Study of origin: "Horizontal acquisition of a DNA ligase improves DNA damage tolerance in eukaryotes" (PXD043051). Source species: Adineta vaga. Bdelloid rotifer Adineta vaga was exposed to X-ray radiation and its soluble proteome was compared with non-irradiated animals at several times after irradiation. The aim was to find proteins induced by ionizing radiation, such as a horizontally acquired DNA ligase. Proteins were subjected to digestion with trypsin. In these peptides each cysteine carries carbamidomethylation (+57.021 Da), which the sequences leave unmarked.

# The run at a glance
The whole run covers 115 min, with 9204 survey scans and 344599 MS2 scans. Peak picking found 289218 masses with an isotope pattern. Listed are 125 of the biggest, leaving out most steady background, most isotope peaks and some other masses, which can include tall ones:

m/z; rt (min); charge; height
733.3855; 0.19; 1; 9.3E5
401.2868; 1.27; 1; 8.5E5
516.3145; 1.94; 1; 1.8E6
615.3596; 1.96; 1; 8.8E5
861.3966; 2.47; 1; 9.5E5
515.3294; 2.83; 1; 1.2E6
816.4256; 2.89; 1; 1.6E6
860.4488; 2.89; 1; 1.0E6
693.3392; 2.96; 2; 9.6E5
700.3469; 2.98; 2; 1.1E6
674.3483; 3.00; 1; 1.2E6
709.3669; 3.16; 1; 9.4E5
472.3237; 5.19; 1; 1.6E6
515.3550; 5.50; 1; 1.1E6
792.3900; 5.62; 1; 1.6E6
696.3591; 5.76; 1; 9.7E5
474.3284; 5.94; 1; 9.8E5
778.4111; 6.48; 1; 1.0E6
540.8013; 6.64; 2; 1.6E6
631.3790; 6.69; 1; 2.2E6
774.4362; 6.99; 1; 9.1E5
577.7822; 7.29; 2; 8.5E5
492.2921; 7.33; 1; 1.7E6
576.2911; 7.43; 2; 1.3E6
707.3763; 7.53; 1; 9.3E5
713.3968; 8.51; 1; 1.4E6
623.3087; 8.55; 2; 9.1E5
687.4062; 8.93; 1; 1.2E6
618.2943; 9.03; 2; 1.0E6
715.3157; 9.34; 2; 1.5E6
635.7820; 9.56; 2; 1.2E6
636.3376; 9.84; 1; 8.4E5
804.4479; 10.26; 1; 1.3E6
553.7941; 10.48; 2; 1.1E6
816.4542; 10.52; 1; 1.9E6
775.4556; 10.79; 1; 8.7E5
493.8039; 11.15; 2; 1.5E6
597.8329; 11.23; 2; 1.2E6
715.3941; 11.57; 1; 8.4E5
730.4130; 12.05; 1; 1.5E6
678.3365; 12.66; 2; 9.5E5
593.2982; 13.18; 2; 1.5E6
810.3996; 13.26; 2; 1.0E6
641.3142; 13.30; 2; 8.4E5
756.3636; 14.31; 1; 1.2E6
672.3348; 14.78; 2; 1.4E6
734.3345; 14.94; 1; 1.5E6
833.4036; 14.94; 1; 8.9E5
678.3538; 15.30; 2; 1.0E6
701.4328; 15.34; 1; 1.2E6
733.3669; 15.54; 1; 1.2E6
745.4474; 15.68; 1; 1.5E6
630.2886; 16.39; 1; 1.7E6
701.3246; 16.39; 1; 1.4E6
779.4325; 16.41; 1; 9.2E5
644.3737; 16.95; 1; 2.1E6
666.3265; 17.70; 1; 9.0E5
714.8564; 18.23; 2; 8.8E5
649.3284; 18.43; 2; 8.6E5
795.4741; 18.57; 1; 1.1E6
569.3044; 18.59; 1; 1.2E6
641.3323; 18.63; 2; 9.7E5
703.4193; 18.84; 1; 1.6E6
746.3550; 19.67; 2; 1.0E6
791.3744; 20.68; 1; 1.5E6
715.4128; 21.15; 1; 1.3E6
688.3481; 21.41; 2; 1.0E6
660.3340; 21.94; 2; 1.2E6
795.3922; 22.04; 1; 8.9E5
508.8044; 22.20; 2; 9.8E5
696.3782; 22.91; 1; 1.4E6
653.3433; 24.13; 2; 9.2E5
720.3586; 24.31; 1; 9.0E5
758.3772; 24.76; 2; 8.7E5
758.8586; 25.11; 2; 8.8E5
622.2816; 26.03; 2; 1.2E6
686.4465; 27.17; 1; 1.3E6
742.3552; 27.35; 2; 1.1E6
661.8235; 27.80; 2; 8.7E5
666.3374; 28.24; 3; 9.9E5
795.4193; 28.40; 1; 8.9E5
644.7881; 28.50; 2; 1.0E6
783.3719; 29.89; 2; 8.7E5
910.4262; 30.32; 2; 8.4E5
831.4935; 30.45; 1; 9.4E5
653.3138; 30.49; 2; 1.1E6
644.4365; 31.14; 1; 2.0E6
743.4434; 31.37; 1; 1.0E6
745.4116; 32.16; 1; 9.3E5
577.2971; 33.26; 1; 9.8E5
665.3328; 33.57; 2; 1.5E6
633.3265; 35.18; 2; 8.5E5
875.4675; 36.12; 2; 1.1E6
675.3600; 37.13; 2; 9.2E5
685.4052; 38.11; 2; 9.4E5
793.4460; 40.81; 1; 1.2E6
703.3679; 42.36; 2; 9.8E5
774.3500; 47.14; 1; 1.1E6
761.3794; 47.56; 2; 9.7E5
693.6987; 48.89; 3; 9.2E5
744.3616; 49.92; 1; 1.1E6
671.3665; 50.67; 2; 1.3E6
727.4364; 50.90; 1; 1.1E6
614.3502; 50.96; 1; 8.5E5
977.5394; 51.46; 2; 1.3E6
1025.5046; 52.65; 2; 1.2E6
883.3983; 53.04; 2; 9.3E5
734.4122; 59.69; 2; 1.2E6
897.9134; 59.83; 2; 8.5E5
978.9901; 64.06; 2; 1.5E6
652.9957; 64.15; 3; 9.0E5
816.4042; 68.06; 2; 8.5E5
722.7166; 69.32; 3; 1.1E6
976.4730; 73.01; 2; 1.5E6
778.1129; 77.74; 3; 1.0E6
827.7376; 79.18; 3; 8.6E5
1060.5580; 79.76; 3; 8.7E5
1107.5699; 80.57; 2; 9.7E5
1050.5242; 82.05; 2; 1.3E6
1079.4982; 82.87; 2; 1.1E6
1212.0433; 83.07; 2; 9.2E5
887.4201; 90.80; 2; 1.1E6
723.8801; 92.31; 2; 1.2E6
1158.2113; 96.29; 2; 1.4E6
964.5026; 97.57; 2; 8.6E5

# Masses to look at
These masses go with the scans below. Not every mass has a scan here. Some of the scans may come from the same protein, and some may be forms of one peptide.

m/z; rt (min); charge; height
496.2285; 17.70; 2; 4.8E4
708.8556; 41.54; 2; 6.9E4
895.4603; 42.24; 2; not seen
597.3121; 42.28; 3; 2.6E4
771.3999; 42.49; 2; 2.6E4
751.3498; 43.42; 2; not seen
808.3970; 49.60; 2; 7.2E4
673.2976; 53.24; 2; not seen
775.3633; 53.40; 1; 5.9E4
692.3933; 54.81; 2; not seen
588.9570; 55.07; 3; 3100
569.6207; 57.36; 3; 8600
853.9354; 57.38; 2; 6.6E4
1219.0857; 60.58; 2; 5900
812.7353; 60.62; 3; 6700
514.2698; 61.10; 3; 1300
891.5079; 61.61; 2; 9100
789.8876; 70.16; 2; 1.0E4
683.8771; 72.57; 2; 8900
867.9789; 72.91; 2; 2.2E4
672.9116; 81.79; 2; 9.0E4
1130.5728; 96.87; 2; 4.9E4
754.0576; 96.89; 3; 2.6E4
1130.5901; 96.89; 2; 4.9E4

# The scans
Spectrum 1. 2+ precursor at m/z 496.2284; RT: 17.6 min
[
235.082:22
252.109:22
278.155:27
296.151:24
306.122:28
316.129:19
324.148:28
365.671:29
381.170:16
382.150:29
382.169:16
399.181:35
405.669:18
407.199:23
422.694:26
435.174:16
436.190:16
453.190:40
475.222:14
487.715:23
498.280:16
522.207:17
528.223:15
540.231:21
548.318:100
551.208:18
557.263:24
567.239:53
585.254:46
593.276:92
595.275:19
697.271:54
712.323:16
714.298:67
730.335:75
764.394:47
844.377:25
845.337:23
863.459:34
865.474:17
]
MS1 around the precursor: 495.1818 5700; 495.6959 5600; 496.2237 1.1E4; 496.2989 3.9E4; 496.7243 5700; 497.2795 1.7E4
Putative peptide: FNHWEMK, 0.99
Source protein: proline--tRNA ligase (BJG266_LOCUS10974, A0A814A710, Adineta steineri)
Matched peaks: 593.276 is y4 | 730.335 is y5 | 714.298 is b5 | 697.271 is b5-17 | 567.239 is b4-18 | 585.254 is b4 | 453.190 is HWE internal | 399.181 is b3 | 382.150 is b3-17 | 365.671 is y5^2+ | 324.148 is HW internal | 278.155 is y2 | 422.694 is y6^2+ | 844.377 is y6 | 557.263 is a4 | 296.151 is HW-28 internal | 487.715 is precursor-17^2+ | 407.199 is y3 | 845.337 is b6 | 252.109 is NH internal | 316.129 is WE internal | 381.170 is b3-18 | 712.323 is y5-18

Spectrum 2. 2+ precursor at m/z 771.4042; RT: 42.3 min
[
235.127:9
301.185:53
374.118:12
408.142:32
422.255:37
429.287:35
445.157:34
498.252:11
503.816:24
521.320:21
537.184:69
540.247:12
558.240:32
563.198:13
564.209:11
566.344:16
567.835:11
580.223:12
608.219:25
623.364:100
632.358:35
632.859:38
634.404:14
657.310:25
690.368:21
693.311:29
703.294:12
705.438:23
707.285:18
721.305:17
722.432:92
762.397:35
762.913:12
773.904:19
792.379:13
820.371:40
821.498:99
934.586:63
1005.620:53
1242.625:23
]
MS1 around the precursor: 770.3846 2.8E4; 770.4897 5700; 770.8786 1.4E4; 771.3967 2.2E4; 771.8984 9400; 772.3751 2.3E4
Putative peptide: YDEEALVVGHKPGK, 0.99
Source protein: Uncharacterized protein (EDS130_LOCUS8613, A0A813XKD7, Adineta ricciae)
Matched peaks: 623.364 is y6 | 821.498 is y8 | 722.432 is y7 | 537.184 is b4 | 934.586 is y9 | 301.185 is y3 | 1005.620 is y10 | 820.371 is b7 | 632.859 is y12^2+ M+1 | 429.287 is y4 | 762.397 is precursor-18^2+ | 632.358 is y12^2+ | 445.157 is DEEA internal | 408.142 is b3 | 693.311 is a6 | 608.219 is b5 | 721.305 is b6 | 566.344 is y5 | 792.379 is a7 | 703.294 is b6-18 | 580.223 is a5 | 374.118 is DEE internal | 567.835 is y11^2+

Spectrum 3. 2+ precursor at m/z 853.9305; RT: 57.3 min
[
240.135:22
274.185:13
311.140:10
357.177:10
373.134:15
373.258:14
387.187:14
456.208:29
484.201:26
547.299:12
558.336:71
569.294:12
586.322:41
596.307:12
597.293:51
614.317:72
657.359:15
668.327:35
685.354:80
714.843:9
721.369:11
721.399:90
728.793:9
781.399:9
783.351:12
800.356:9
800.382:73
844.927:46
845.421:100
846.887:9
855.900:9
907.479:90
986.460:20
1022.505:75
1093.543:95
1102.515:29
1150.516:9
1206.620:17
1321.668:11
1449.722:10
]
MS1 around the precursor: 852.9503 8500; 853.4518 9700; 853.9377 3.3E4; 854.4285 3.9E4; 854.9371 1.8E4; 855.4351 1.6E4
Putative peptide: KEENLADWYGQVVR, 0.99
Source protein: proline--tRNA ligase (BJG266_LOCUS10974, A0A814A710, Adineta steineri)
Matched peaks: 845.421 is precursor-17^2+ | 1093.543 is y9 | 907.479 is y7 | 721.399 is y6 | 685.354 is b6 | 1022.505 is y8 | 800.382 is b7 | 614.317 is b5 | 558.336 is y5 | 597.293 is b5-17 | 844.927 is precursor-18^2+ | 586.322 is a5 | 668.327 is b6-17 | 484.201 is b4-17 | 240.135 is b2-18 | 986.460 is b8 | 1206.620 is y10 | 373.134 is EEN internal | 657.359 is a6 | 373.258 is y3 | 387.187 is b3 | 274.185 is y2 | 596.307 is b5-18 | 783.351 is b7-17 | 357.177 is ENL internal | 1449.722 is y12

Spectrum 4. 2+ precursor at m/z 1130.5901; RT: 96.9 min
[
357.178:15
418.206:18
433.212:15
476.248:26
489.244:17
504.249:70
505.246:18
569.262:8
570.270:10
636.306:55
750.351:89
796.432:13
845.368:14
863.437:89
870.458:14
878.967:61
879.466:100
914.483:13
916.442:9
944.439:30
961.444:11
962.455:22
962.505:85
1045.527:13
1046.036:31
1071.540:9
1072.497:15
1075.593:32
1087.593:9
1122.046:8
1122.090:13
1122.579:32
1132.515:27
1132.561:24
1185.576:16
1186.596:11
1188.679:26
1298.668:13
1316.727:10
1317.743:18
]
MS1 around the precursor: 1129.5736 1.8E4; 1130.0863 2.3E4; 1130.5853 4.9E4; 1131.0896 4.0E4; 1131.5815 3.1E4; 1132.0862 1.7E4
Putative peptide: AVFDVPEDAQIIVLNFANER, 0.99
Source protein: Microbial-type PARG catalytic domain-containing protein (XAT740_LOCUS1600, A0A813QUT4, Adineta ricciae)
Matched peaks: 750.351 is y6 | 863.437 is y7 | 962.505 is y8 | 636.306 is y5 | 1075.593 is y9 | 1046.036 is y18^2+ M+1 | 944.439 is b9 | 1188.679 is y10 | 418.206 is y3 | 489.244 is y4 | 1185.576 is b11 | 1072.497 is b10 | 433.212 is b4 | 1122.090 is precursor-17^2+ | 914.483 is y16^2+ | 1298.668 is b12 | 1045.527 is y18^2+ | 1316.727 is y11 | 916.442 is a9

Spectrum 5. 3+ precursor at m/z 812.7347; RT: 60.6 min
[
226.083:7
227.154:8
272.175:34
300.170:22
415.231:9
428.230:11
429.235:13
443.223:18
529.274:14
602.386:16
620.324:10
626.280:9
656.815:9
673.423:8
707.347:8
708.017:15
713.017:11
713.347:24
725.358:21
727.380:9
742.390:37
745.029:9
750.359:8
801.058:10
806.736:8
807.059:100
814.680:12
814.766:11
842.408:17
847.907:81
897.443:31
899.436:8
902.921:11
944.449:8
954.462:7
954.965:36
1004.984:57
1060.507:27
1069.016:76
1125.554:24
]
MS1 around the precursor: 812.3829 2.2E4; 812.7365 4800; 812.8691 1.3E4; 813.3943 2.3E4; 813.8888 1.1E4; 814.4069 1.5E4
Putative peptide: WLQTNVPQDDDKCYASVVGIK, 0.99
Source protein: Uncharacterized protein (EDS130_LOCUS8613, A0A813XKD7, Adineta ricciae)
Matched peaks: 807.059 is precursor-17^3+ | 847.907 is y15^2+ | 1069.016 is y19^2+ | 1004.984 is y18^2+ | 742.390 is b6 | 272.175 is a2 | 897.443 is y16^2+ | 1060.507 is b18^2+ | 1125.554 is y20^2+ | 713.347 is y19^3+ M+1 | 300.170 is b2 | 725.358 is b6-17 | 443.223 is QTNV internal | 602.386 is y6 | 529.274 is b4 | 428.230 is b3 | 713.017 is y19^3+ | 620.324 is y11^2+ | 806.736 is precursor-18^3+ | 673.423 is y7 | 954.462 is y17^2+

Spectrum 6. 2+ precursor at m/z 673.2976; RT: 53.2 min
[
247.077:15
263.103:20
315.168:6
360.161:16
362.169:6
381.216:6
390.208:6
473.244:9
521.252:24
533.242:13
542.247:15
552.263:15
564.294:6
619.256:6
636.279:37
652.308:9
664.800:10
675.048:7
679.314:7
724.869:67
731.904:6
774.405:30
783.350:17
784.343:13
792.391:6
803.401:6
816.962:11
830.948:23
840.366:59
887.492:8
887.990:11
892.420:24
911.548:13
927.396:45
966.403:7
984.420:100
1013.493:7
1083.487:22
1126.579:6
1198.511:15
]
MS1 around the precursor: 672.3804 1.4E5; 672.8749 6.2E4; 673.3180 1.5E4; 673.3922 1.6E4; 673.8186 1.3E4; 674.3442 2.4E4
Putative peptide: FDVGSGFDMSQR, 0.99
Source protein: Uncharacterized protein (EDS130_LOCUS8613, A0A813XKD7, Adineta ricciae)
Matched peaks: 984.420 is y9 | 840.366 is y7 | 927.396 is y8 | 636.279 is y5 | 521.252 is y4 | 1083.487 is y10 | 263.103 is b2 | 783.350 is y6 | 1198.511 is y11 | 247.077 is DM internal | 542.247 is y10^2+ | 533.242 is y10-18^2+ | 966.403 is y9-18 | 362.169 is b3 | 619.256 is y5-17 | 390.208 is y3

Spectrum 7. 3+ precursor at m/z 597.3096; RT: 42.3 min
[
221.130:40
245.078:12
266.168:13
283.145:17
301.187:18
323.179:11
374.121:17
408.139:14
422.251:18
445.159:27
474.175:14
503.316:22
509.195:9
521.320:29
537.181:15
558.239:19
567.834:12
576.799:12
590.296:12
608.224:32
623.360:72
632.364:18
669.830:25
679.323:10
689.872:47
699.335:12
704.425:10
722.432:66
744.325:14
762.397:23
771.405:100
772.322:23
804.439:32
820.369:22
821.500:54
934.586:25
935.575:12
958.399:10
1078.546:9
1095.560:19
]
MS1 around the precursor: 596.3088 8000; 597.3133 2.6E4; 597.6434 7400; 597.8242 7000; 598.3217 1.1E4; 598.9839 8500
Compared with scan 2, this peptide measures about 248.11 Da heavier. The peaks in common include that scan's y3, y6, y7, y8, y9, y11^2+ and y12^2+.
Putative peptide: TFYDEEALVVGHKPGK, 0.99
Source protein: Uncharacterized protein (EDS130_LOCUS8613, A0A813XKD7, Adineta ricciae)
Matched peaks: 771.405 is y14^2+ | 623.360 is y6 | 722.432 is y7 | 821.500 is y8 | 689.872 is y13^2+ | 221.130 is a2 | 445.159 is DEEA internal | 934.586 is y9 | 762.397 is y14-18^2+ | 503.316 is y10^2+ | 422.251 is VGHK internal | 301.187 is y3 | 632.364 is y12^2+ | 374.121 is DEE internal | 537.181 is YDEE internal | 408.139 is YDE internal | 567.834 is y11^2+ | 245.078 is DE internal

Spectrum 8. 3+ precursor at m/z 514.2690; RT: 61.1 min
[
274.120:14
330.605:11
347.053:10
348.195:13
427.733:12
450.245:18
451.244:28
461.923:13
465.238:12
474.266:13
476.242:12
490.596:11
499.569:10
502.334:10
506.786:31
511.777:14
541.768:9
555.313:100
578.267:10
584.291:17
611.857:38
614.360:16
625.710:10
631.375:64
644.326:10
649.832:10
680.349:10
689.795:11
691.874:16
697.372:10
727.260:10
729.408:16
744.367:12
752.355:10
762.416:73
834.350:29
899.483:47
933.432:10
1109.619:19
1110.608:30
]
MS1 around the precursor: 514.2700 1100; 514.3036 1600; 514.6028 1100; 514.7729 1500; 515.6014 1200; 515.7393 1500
Putative peptide: ASCLPIHMETLLR, 0.99
Source protein: Mediator of RNA polymerase II transcription subunit 13 (EDS130_LOCUS1403, A0A813N6L8, Adineta ricciae)
Matched peaks: 555.313 is y9^2+ | 762.416 is y6 | 631.375 is y5 | 899.483 is y7 | 611.857 is y10^2+ | 506.786 is y8^2+ | 1109.619 is y9 | 450.245 is y7^2+ | 614.360 is y5-17 | 691.874 is y11^2+ | 490.596 is y12^3+ | 502.334 is y4

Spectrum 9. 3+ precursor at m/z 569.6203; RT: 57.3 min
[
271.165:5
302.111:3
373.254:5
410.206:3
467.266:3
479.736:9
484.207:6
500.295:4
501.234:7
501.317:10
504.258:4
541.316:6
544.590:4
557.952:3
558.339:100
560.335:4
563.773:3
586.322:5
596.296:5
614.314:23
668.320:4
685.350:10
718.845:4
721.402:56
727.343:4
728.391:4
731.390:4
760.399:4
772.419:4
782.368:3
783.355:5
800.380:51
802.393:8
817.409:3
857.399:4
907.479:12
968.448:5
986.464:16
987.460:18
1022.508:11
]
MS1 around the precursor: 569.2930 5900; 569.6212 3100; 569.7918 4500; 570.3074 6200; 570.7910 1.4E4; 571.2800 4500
Same neutral mass as scan 3, at another charge and at about the same time. The peaks in common include scan 3's b6, b7, b8, y3, y5, y6, y7 and y8.
Putative peptide: KEENLADWYGQVVR, 0.99
Source protein: proline--tRNA ligase (BJG266_LOCUS10974, A0A814A710, Adineta steineri)
Matched peaks: 558.339 is y5 | 721.402 is y6 | 800.380 is b7 | 614.314 is b5 | 987.460 is b8 M+1 | 986.464 is b8 | 907.479 is y7 | 1022.508 is y8 | 501.317 is y4 | 685.350 is b6 | 501.234 is b4 | 541.316 is y5-17 | 484.207 is b4-17 | 373.254 is y3 | 968.448 is b8-18 | 586.322 is a5 | 783.355 is b7-17 | 668.320 is b6-17 | 782.368 is b7-18

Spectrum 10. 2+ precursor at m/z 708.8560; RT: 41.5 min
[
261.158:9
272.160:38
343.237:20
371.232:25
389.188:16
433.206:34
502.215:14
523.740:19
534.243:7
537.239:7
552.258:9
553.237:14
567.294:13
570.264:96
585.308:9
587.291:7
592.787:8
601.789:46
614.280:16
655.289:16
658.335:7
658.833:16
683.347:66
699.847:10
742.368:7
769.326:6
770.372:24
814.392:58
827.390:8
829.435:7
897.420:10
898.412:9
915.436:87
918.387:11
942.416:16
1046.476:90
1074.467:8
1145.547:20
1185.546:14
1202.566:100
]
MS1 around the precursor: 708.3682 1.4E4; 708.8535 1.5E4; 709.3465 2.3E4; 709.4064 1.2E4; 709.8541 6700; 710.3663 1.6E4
Putative peptide: TIGVMTMIHGDNK, 0.99
Source protein: proline--tRNA ligase (BJG266_LOCUS10974, A0A814A710, Adineta steineri)
Matched peaks: 1202.566 is y11 | 570.264 is y5 | 1046.476 is y9 | 915.436 is y8 | 683.347 is y6 | 814.392 is y7 | 601.789 is y11^2+ | 272.160 is b3 | 433.206 is y4 | 371.232 is b4 | 343.237 is a4 | 1145.547 is y10 | 523.740 is y9^2+ | 389.188 is GVMT internal | 553.237 is y5-17 | 1185.546 is y11-17 | 699.847 is precursor-18^2+ | 897.420 is y8-18 | 552.258 is y5-18 | 898.412 is y8-17 | 585.308 is b6-18 | 261.158 is y2 | 592.787 is y11-18^2+ | 658.335 is y12^2+ | 829.435 is b8-18

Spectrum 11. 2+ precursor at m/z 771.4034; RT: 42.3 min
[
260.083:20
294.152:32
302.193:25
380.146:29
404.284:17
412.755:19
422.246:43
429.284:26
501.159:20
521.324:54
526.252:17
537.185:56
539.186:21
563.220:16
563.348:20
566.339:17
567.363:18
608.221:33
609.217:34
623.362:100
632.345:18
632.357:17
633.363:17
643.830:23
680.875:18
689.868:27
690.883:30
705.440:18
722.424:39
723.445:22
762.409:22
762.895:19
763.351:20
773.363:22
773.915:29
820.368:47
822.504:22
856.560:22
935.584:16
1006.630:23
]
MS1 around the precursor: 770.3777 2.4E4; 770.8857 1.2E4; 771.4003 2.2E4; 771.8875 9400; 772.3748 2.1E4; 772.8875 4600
Same precursor as scan 2 and at about the same time. The peaks in common include scan 2's b4, b5, b7, y4, y5, y6, y7 and y12^2+.
Putative peptide: YDEEALVVGHKPGK, 0.99
Source protein: Uncharacterized protein (EDS130_LOCUS8613, A0A813XKD7, Adineta ricciae)
Matched peaks: 623.362 is y6 | 537.185 is b4 | 820.368 is b7 | 722.424 is y7 | 608.221 is b5 | 380.146 is a3 | 689.868 is y13^2+ | 429.284 is y4 | 762.409 is precursor-18^2+ | 762.895 is precursor-17^2+ | 680.875 is y13-18^2+ | 566.339 is y5 | 632.357 is y12^2+

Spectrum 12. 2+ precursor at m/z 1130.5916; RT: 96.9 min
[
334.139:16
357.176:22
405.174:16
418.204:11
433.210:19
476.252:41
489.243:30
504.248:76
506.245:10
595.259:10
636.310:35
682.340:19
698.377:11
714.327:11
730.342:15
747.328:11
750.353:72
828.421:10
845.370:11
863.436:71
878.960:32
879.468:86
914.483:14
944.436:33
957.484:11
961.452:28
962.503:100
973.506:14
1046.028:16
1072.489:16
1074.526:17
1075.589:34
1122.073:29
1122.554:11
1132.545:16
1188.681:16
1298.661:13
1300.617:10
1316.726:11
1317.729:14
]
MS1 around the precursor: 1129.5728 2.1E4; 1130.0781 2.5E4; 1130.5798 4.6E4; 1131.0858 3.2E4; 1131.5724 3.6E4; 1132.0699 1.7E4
Same precursor as scan 4 and at about the same time. The peaks in common include scan 4's y5, y6, y7, y8, y9, y10, y11 and y16^2+.
Putative peptide: AVFDVPEDAQIIVLNFANER, 0.99
Source protein: Microbial-type PARG catalytic domain-containing protein (XAT740_LOCUS1600, A0A813QUT4, Adineta ricciae)
Matched peaks: 962.503 is y8 | 750.353 is y6 | 863.436 is y7 | 636.310 is y5 | 1075.589 is y9 | 944.436 is b9 | 489.243 is y4 | 1122.073 is precursor-17^2+ | 433.210 is b4 | 1188.681 is y10 | 1072.489 is b10 | 1317.729 is y11 M+1 | 914.483 is y16^2+ | 1298.661 is b12 | 1316.726 is y11 | 418.204 is y3

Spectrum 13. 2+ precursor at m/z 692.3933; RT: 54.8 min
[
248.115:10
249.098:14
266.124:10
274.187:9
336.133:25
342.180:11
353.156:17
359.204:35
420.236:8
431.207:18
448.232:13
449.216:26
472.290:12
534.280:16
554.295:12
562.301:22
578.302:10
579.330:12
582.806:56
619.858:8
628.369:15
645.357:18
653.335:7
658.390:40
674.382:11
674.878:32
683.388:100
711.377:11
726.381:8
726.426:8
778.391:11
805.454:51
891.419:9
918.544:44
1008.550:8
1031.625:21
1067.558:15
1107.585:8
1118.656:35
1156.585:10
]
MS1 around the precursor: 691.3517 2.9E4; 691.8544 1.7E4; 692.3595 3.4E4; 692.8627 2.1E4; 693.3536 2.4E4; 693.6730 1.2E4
Putative peptide: QHSILFSVIPSR, 0.99
Source protein: Uncharacterized protein (EDS130_LOCUS8613, A0A813XKD7, Adineta ricciae)
Matched peaks: 683.388 is precursor-18^2+ | 805.454 is y7 | 918.544 is y8 | 658.390 is y6 | 1118.656 is y10 | 359.204 is y3 | 449.216 is b4-17 | 336.133 is b3-17 | 562.301 is b5-17 | 1031.625 is y9 | 353.156 is b3 | 628.369 is y11^2+ | 249.098 is b2-17 | 448.232 is b4-18 | 579.330 is b5 | 472.290 is y4 | 342.180 is y3-17 | 266.124 is b2 | 248.115 is b2-18 | 726.381 is b6 | 619.858 is y11-17^2+ | 1008.550 is b9-17

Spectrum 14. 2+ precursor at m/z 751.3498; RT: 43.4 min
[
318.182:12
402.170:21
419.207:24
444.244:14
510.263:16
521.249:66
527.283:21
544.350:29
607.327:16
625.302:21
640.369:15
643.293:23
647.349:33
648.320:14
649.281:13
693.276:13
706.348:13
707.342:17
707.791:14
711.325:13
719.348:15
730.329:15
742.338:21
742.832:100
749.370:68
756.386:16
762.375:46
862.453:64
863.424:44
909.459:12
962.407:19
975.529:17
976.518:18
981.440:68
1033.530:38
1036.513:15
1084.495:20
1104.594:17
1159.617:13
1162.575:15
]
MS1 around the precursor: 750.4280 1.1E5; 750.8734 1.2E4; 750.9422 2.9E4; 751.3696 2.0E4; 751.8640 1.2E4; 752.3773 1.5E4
Putative peptide: RFDVGSGFDMSQR, 0.90
Source protein: Uncharacterized protein (EDS130_LOCUS8613, A0A813XKD7, Adineta ricciae)
Matched peaks: 742.832 is precursor-17^2+ | 981.440 is b9 | 521.249 is y4 | 419.207 is b3 | 742.338 is precursor-18^2+ | 402.170 is b3-17 | 719.348 is b7

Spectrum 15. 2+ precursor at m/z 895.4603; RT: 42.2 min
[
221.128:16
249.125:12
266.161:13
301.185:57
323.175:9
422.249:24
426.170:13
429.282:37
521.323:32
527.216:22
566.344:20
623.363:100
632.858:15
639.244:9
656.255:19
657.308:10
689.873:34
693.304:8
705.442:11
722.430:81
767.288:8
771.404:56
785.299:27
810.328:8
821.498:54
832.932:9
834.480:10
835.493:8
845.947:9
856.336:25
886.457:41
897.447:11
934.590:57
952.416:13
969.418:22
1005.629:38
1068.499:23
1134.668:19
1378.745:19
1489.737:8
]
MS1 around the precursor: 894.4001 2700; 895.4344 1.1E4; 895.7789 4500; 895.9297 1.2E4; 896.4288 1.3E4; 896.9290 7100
The same neutral mass as scan 7, in a different charge state and at about the same time. Shared peaks include scan 7's y3, y6, y7, y8, y9, y13^2+ and y14^2+.
Putative peptide: TFYDEEALVVGHKPGK, 0.99
Source protein: Uncharacterized protein (EDS130_LOCUS8613, A0A813XKD7, Adineta ricciae)
Matched peaks: 623.363 is y6 | 722.430 is y7 | 301.185 is y3 | 934.590 is y9 | 771.404 is y14^2+ | 821.498 is y8 | 886.457 is precursor-18^2+ | 1005.629 is y10 | 429.282 is y4 | 689.873 is y13^2+ | 785.299 is b6 | 856.336 is b7 | 1068.499 is b9 | 527.216 is b4 | 969.418 is b8 | 566.344 is y5 | 1378.745 is y13 | 1134.668 is y11 | 656.255 is b5 | 221.128 is a2 | 266.161 is HK internal | 426.170 is FYD internal | 249.125 is b2 | 767.288 is b6-18 | 1489.737 is b13

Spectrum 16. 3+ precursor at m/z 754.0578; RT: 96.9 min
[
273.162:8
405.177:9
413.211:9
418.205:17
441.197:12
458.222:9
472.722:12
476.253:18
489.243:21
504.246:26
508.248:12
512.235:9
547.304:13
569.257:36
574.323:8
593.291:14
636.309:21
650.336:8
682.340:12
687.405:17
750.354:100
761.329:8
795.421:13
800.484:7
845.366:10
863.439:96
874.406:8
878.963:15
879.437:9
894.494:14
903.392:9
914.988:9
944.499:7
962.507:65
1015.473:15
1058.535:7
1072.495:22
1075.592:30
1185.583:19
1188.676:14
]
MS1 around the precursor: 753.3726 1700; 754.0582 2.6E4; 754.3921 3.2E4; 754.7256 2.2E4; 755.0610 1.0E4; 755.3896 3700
Same neutral mass as scan 4, at another charge and at about the same time. Recurring here: that scan's y3, y4, y5, y6, y7, y8, y9 and y10.
Putative peptide: AVFDVPEDAQIIVLNFANER, 0.90
Source protein: Microbial-type PARG catalytic domain-containing protein (XAT740_LOCUS1600, A0A813QUT4, Adineta ricciae)
Matched peaks: 750.354 is y6 | 863.439 is y7 | 962.507 is y8 | 1075.592 is y9 | 1072.495 is b10 | 636.309 is y5 | 489.243 is y4 | 1185.583 is b11 | 418.205 is y3 | 1188.676 is y10 | 441.197 is DVPE internal | 944.499 is y8-18

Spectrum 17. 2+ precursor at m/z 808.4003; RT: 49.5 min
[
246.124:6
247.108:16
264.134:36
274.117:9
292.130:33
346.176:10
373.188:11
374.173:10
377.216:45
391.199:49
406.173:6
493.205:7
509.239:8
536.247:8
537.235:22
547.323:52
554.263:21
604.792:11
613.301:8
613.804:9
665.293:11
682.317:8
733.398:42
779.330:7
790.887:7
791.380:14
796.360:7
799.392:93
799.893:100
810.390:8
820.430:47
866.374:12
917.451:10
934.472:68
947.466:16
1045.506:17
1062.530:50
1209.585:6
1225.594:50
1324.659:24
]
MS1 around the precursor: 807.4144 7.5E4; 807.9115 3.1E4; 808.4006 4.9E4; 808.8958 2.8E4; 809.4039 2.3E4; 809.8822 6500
Putative peptide: QYVYQNSWGLTTR, 0.50; else QYVYQNSWGITTR, 0.50
Leucine and isoleucine cannot be told apart here.
Source protein: proline--tRNA ligase (BJG266_LOCUS10974, A0A814A710, Adineta steineri)
Matched peaks for the first candidate: 799.893 is precursor-17^2+ | 799.392 is precursor-18^2+ | 934.472 is y8 | 547.323 is y5 | 1225.594 is y10 | 1062.530 is y9 | 391.199 is b3 | 820.430 is y7 | 377.216 is y3 | 733.398 is y6 | 264.134 is a2 | 292.130 is b2 | 1324.659 is y11 | 537.235 is b4-17 | 554.263 is b4 | 1045.506 is y9-17 | 866.374 is b7-17 | 665.293 is b5-17 | 373.188 is b3-18 | 604.792 is y10-17^2+ | 917.451 is y8-17 | 374.173 is b3-17 | 274.117 is b2-18 | 613.804 is y10^2+ M+1 | 682.317 is b5 | 613.301 is y10^2+ | 536.247 is b4-18 | 779.330 is b6-17 | 796.360 is b6 | 493.205 is YQNS internal | 406.173 is YQN internal

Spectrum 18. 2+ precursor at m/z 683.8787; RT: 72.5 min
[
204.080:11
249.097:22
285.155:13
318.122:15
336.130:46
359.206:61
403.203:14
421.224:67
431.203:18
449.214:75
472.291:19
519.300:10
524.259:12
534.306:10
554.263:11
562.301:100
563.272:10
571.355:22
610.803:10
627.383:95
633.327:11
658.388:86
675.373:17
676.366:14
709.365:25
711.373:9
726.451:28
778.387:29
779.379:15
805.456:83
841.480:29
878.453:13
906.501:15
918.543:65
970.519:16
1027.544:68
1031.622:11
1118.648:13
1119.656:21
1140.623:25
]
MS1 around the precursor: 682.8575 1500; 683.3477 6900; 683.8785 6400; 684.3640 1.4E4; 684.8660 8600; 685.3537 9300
Compared with scan 13, this peptide measures about 17.03 Da lighter. Recurring here: scan 13's y3, y4, y6, y7, y8, y9 and y10. Moved by the same mass: scan 13's b2 to 249.097, b3 to 336.130, b5 to 562.301, b6 to 709.365.
Putative peptide: [-17.0265]-QHSILFSVIPSR, 0.99
Source protein: Uncharacterized protein (EDS130_LOCUS8613, A0A813XKD7, Adineta ricciae)
Matched peaks: 562.301 is b5 | 658.388 is y6 | 805.456 is y7 | 449.214 is b4 | 918.543 is y8 | 359.206 is y3 | 336.130 is b3 | 778.387 is b7-18 | 709.365 is b6 | 249.097 is b2 | 571.355 is y5 | 472.291 is y4 | 431.203 is b4-18 | 779.379 is b7-17 | 318.122 is b3-18 | 1118.648 is y10 | 1031.622 is y9 | 534.306 is a5

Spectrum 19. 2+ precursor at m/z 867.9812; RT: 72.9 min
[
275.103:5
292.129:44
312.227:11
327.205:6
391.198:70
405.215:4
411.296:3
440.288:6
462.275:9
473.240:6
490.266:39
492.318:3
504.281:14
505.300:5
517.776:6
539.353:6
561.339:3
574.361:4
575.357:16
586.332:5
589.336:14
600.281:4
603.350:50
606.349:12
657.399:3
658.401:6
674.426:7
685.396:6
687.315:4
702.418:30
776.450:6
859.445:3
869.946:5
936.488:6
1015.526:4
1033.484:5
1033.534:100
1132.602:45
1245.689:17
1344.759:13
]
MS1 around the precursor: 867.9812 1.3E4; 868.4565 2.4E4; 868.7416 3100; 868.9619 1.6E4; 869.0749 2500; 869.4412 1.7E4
Putative peptide: YQVVIVPCGITASLSK, 0.99
Source protein: proline--tRNA ligase (BJG266_LOCUS10974, A0A814A710, Adineta steineri)
Matched peaks: 1033.534 is y10 | 391.198 is b3 | 603.350 is b5 | 1132.602 is y11 | 292.129 is b2 | 490.266 is b4 | 702.418 is b6 | 1245.689 is y12 | 575.357 is a5 | 1344.759 is y13 | 606.349 is y6 | 312.227 is VVI internal | 462.275 is a4 | 674.426 is a6 | 685.396 is b6-17 | 440.288 is QVVI internal | 776.450 is y8 | 473.240 is b4-17 | 327.205 is QVV internal | 936.488 is y9 | 505.300 is y5 | 275.103 is b2-17 | 600.281 is PCGITA internal | 1015.526 is y10-18 | 411.296 is VVIV internal

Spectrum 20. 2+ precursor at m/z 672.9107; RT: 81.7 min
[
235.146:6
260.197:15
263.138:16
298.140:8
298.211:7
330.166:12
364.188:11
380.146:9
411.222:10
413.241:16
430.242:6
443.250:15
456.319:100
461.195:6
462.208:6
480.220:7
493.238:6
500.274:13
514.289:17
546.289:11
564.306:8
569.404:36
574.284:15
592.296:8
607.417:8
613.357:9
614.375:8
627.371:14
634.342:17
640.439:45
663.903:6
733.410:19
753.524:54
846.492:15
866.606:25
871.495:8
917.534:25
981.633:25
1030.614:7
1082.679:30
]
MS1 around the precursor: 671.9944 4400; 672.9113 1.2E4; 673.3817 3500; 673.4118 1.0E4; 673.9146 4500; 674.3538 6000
Putative peptide: VYTDLLAIPVIK, 0.99
Source protein: proline--tRNA ligase (BJG266_LOCUS10974, A0A814A710, Adineta steineri)
Matched peaks: 456.319 is y4 | 753.524 is y7 | 640.439 is y6 | 569.404 is y5 | 1082.679 is y10 | 866.606 is y8 | 981.633 is y9 | 413.241 is DLLA internal | 263.138 is b2 | 443.250 is TDLL internal | 574.284 is b5-18 | 260.197 is y2 | 330.166 is TDL internal | 364.188 is b3 | 380.146 is YTD internal | 614.375 is y11-18^2+ | 564.306 is a5 | 592.296 is b5 | 871.495 is b8-18 | 298.211 is LLA internal | 235.146 is a2 | 663.903 is precursor-18^2+

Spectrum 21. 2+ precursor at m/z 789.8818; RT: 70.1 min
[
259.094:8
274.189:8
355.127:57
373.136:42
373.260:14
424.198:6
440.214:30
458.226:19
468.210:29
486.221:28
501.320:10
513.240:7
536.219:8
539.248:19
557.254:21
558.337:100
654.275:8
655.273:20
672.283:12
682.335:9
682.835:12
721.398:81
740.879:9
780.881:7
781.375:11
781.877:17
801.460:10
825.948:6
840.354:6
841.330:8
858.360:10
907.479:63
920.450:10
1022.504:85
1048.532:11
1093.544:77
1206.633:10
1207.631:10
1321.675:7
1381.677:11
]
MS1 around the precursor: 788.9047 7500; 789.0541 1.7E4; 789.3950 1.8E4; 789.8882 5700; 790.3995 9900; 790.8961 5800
Compared with scan 9, the neutral mass is about 128.09 Da lighter. Recurring here: scan 9's y3, y4, y5, y6, y7 and y8. Moved by the same mass: that scan's b4 to 373.136 (b3 here), b5 to 486.221 (b4 here), b6 to 557.254 (b5 here), b7 to 672.283 (b6 here), b8 to 858.360 (b7 here).
Putative peptide: EENLADWYGQVVR, 0.99
Source protein: proline--tRNA ligase (BJG266_LOCUS10974, A0A814A710, Adineta steineri)
Matched peaks: 558.337 is y5 | 1022.504 is y8 | 721.398 is y6 | 1093.544 is y9 | 907.479 is y7 | 355.127 is b3-18 | 373.136 is b3 | 468.210 is b4-18 | 486.221 is b4 | 557.254 is b5 | 539.248 is b5-18 | 458.226 is a4 | 781.877 is precursor-17^2+ M+1 | 373.260 is y3 | 672.283 is b6 | 781.375 is precursor-17^2+ | 1207.631 is y10 M+1 | 501.320 is y4 | 858.360 is b7 | 1206.633 is y10 | 841.330 is b7-17 | 654.275 is b6-18 | 274.189 is y2 | 259.094 is b2 | 536.219 is ADWY internal | 780.881 is precursor-18^2+ | 840.354 is b7-18

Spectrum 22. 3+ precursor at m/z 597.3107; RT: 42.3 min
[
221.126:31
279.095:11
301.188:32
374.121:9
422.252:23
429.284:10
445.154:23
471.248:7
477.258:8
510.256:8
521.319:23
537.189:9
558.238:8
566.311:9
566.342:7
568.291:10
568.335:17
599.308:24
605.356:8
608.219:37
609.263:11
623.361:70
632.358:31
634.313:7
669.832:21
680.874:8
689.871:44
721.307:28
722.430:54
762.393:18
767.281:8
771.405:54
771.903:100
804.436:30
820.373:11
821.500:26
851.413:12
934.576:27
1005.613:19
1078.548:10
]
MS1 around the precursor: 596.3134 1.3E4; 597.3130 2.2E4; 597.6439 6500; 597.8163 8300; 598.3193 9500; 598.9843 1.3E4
The same precursor as scan 7 and at about the same time. Shared peaks include that scan's y3, y6, y7, y8, y9, y12^2+, y13^2+ and y14^2+.
Putative peptide: TFYDEEALVVGHKPGK, 0.99
Source protein: Uncharacterized protein (EDS130_LOCUS8613, A0A813XKD7, Adineta ricciae)
Matched peaks: 771.903 is y14^2+ M+1 | 623.361 is y6 | 722.430 is y7 | 771.405 is y14^2+ | 689.871 is y13^2+ | 301.188 is y3 | 221.126 is a2 | 632.358 is y12^2+ | 934.576 is y9 | 821.500 is y8 | 422.252 is VGHK internal | 445.154 is DEEA internal | 1005.613 is y10 | 762.393 is y14-18^2+ | 429.284 is y4 | 374.121 is DEE internal | 767.281 is b6-18 | 680.874 is y13-18^2+ | 566.342 is y5

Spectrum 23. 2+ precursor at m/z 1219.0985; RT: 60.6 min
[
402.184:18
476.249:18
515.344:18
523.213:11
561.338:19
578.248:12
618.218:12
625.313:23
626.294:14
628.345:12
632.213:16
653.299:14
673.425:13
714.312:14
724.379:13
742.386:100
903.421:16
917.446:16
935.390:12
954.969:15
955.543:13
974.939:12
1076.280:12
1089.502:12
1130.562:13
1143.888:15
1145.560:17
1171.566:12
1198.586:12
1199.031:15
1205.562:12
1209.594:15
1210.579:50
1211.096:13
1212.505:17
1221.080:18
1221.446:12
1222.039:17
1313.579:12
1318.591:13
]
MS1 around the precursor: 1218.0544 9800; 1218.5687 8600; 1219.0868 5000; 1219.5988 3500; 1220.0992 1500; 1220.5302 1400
Putative peptide: WLQTNVPQDDDKCYASVVGIK isolated at M+1, 0.55
Source protein: Uncharacterized protein (EDS130_LOCUS8613, A0A813XKD7, Adineta ricciae), if the peptide is right
Matched peaks: 742.386 is b6 | 625.313 is b5-18 | 1145.560 is b20^2+ | 1209.594 is precursor-18^2+ | 626.294 is b5-17 | 673.425 is y7 | 724.379 is b6-18

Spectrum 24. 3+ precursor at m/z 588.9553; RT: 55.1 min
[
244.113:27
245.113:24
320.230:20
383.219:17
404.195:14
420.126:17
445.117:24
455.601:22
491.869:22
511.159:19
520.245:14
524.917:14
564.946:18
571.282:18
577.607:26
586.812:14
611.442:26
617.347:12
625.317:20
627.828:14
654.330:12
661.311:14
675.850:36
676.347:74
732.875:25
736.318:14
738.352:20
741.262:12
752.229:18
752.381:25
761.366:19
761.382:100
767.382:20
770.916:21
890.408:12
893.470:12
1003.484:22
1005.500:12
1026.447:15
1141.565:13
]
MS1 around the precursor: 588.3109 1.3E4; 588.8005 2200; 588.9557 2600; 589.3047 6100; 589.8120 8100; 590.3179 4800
Putative peptide: GWGNPLHLQELCANR, 0.60
Source protein: Band 7 domain-containing protein (JYZ213_LOCUS9188, A0A813XME2, Adineta steineri), if the peptide is right
Matched peaks: 761.382 is y13^2+ | 675.850 is y11^2+ | 244.113 is b2 | 732.875 is y12^2+ | 752.381 is y13-18^2+ | 1003.484 is y8 | 625.317 is b6 | 890.408 is y7

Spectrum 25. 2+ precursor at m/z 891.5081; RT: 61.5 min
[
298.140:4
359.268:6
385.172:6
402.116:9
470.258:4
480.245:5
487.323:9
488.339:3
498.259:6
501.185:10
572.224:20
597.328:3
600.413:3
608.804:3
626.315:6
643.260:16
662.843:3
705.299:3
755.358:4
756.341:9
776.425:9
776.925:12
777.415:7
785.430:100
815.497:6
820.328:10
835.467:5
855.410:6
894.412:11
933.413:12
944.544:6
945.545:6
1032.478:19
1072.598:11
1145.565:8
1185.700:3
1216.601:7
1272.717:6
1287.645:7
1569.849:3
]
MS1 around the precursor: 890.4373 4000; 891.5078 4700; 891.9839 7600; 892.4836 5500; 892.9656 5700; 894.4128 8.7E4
Putative peptide: none found

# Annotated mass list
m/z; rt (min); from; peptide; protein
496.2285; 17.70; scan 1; FNHWEMK; proline--tRNA ligase (A0A814A710)
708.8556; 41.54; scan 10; TIGVMTMIHGDNK; proline--tRNA ligase (A0A814A710)
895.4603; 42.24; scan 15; TFYDEEALVVGHKPGK; Uncharacterized protein (A0A813XKD7)
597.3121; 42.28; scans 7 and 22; TFYDEEALVVGHKPGK; Uncharacterized protein (A0A813XKD7)
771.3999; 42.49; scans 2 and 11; YDEEALVVGHKPGK; Uncharacterized protein (A0A813XKD7)
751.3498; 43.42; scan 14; RFDVGSGFDMSQR; Uncharacterized protein (A0A813XKD7)
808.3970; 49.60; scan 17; QYVYQNSWGLTTR (I or L uncertain); proline--tRNA ligase (A0A814A710)
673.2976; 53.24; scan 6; FDVGSGFDMSQR; Uncharacterized protein (A0A813XKD7)
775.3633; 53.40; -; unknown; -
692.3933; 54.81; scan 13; QHSILFSVIPSR; Uncharacterized protein (A0A813XKD7)
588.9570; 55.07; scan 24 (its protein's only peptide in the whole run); GWGNPLHLQELCANR (uncertain); Band 7 domain-containing protein (A0A813XME2), if the peptide is right (rests on one peptide)
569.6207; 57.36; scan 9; KEENLADWYGQVVR; proline--tRNA ligase (A0A814A710)
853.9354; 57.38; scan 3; KEENLADWYGQVVR; proline--tRNA ligase (A0A814A710)
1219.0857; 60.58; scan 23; WLQTNVPQDDDKCYASVVGIK isolated at M+1 (uncertain); Uncharacterized protein (A0A813XKD7), if the peptide is right
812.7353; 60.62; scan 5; WLQTNVPQDDDKCYASVVGIK; Uncharacterized protein (A0A813XKD7)
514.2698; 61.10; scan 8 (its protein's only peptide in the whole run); ASCLPIHMETLLR; Mediator of RNA polymerase II transcription subunit 13 (A0A813N6L8) (rests on one peptide)
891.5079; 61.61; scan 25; unknown; -
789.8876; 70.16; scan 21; EENLADWYGQVVR; proline--tRNA ligase (A0A814A710)
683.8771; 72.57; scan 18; [-17.0265]-QHSILFSVIPSR; Uncharacterized protein (A0A813XKD7)
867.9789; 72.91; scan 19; YQVVIVPCGITASLSK; proline--tRNA ligase (A0A814A710)
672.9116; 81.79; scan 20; VYTDLLAIPVIK; proline--tRNA ligase (A0A814A710)
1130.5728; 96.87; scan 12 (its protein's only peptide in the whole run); AVFDVPEDAQIIVLNFANER; Microbial-type PARG catalytic domain-containing protein (A0A813QUT4) (rests on one peptide)
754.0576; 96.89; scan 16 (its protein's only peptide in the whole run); AVFDVPEDAQIIVLNFANER; Microbial-type PARG catalytic domain-containing protein (A0A813QUT4) (rests on one peptide)
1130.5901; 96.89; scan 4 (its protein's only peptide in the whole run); AVFDVPEDAQIIVLNFANER; Microbial-type PARG catalytic domain-containing protein (A0A813QUT4) (rests on one peptide)

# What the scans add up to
- Scans 1, 3, 9, 10, 17, 19, 20 and 21: 7 peptides of proline--tRNA ligase (BJG266_LOCUS10974, A0A814A710, Adineta steineri). These scans cover residues 122-135, 298-309, 367-392, 403-418 and 456-462 of its 615 residues.
- Scans 2, 5, 6, 7, 11, 13, 14, 15, 18 and 22: 6 peptides of Uncharacterized protein (EDS130_LOCUS8613, A0A813XKD7, Adineta ricciae). These scans cover residues 117-137, 182-197, 216-228 and 293-304 of its 453 residues. Scan 23 may belong here too.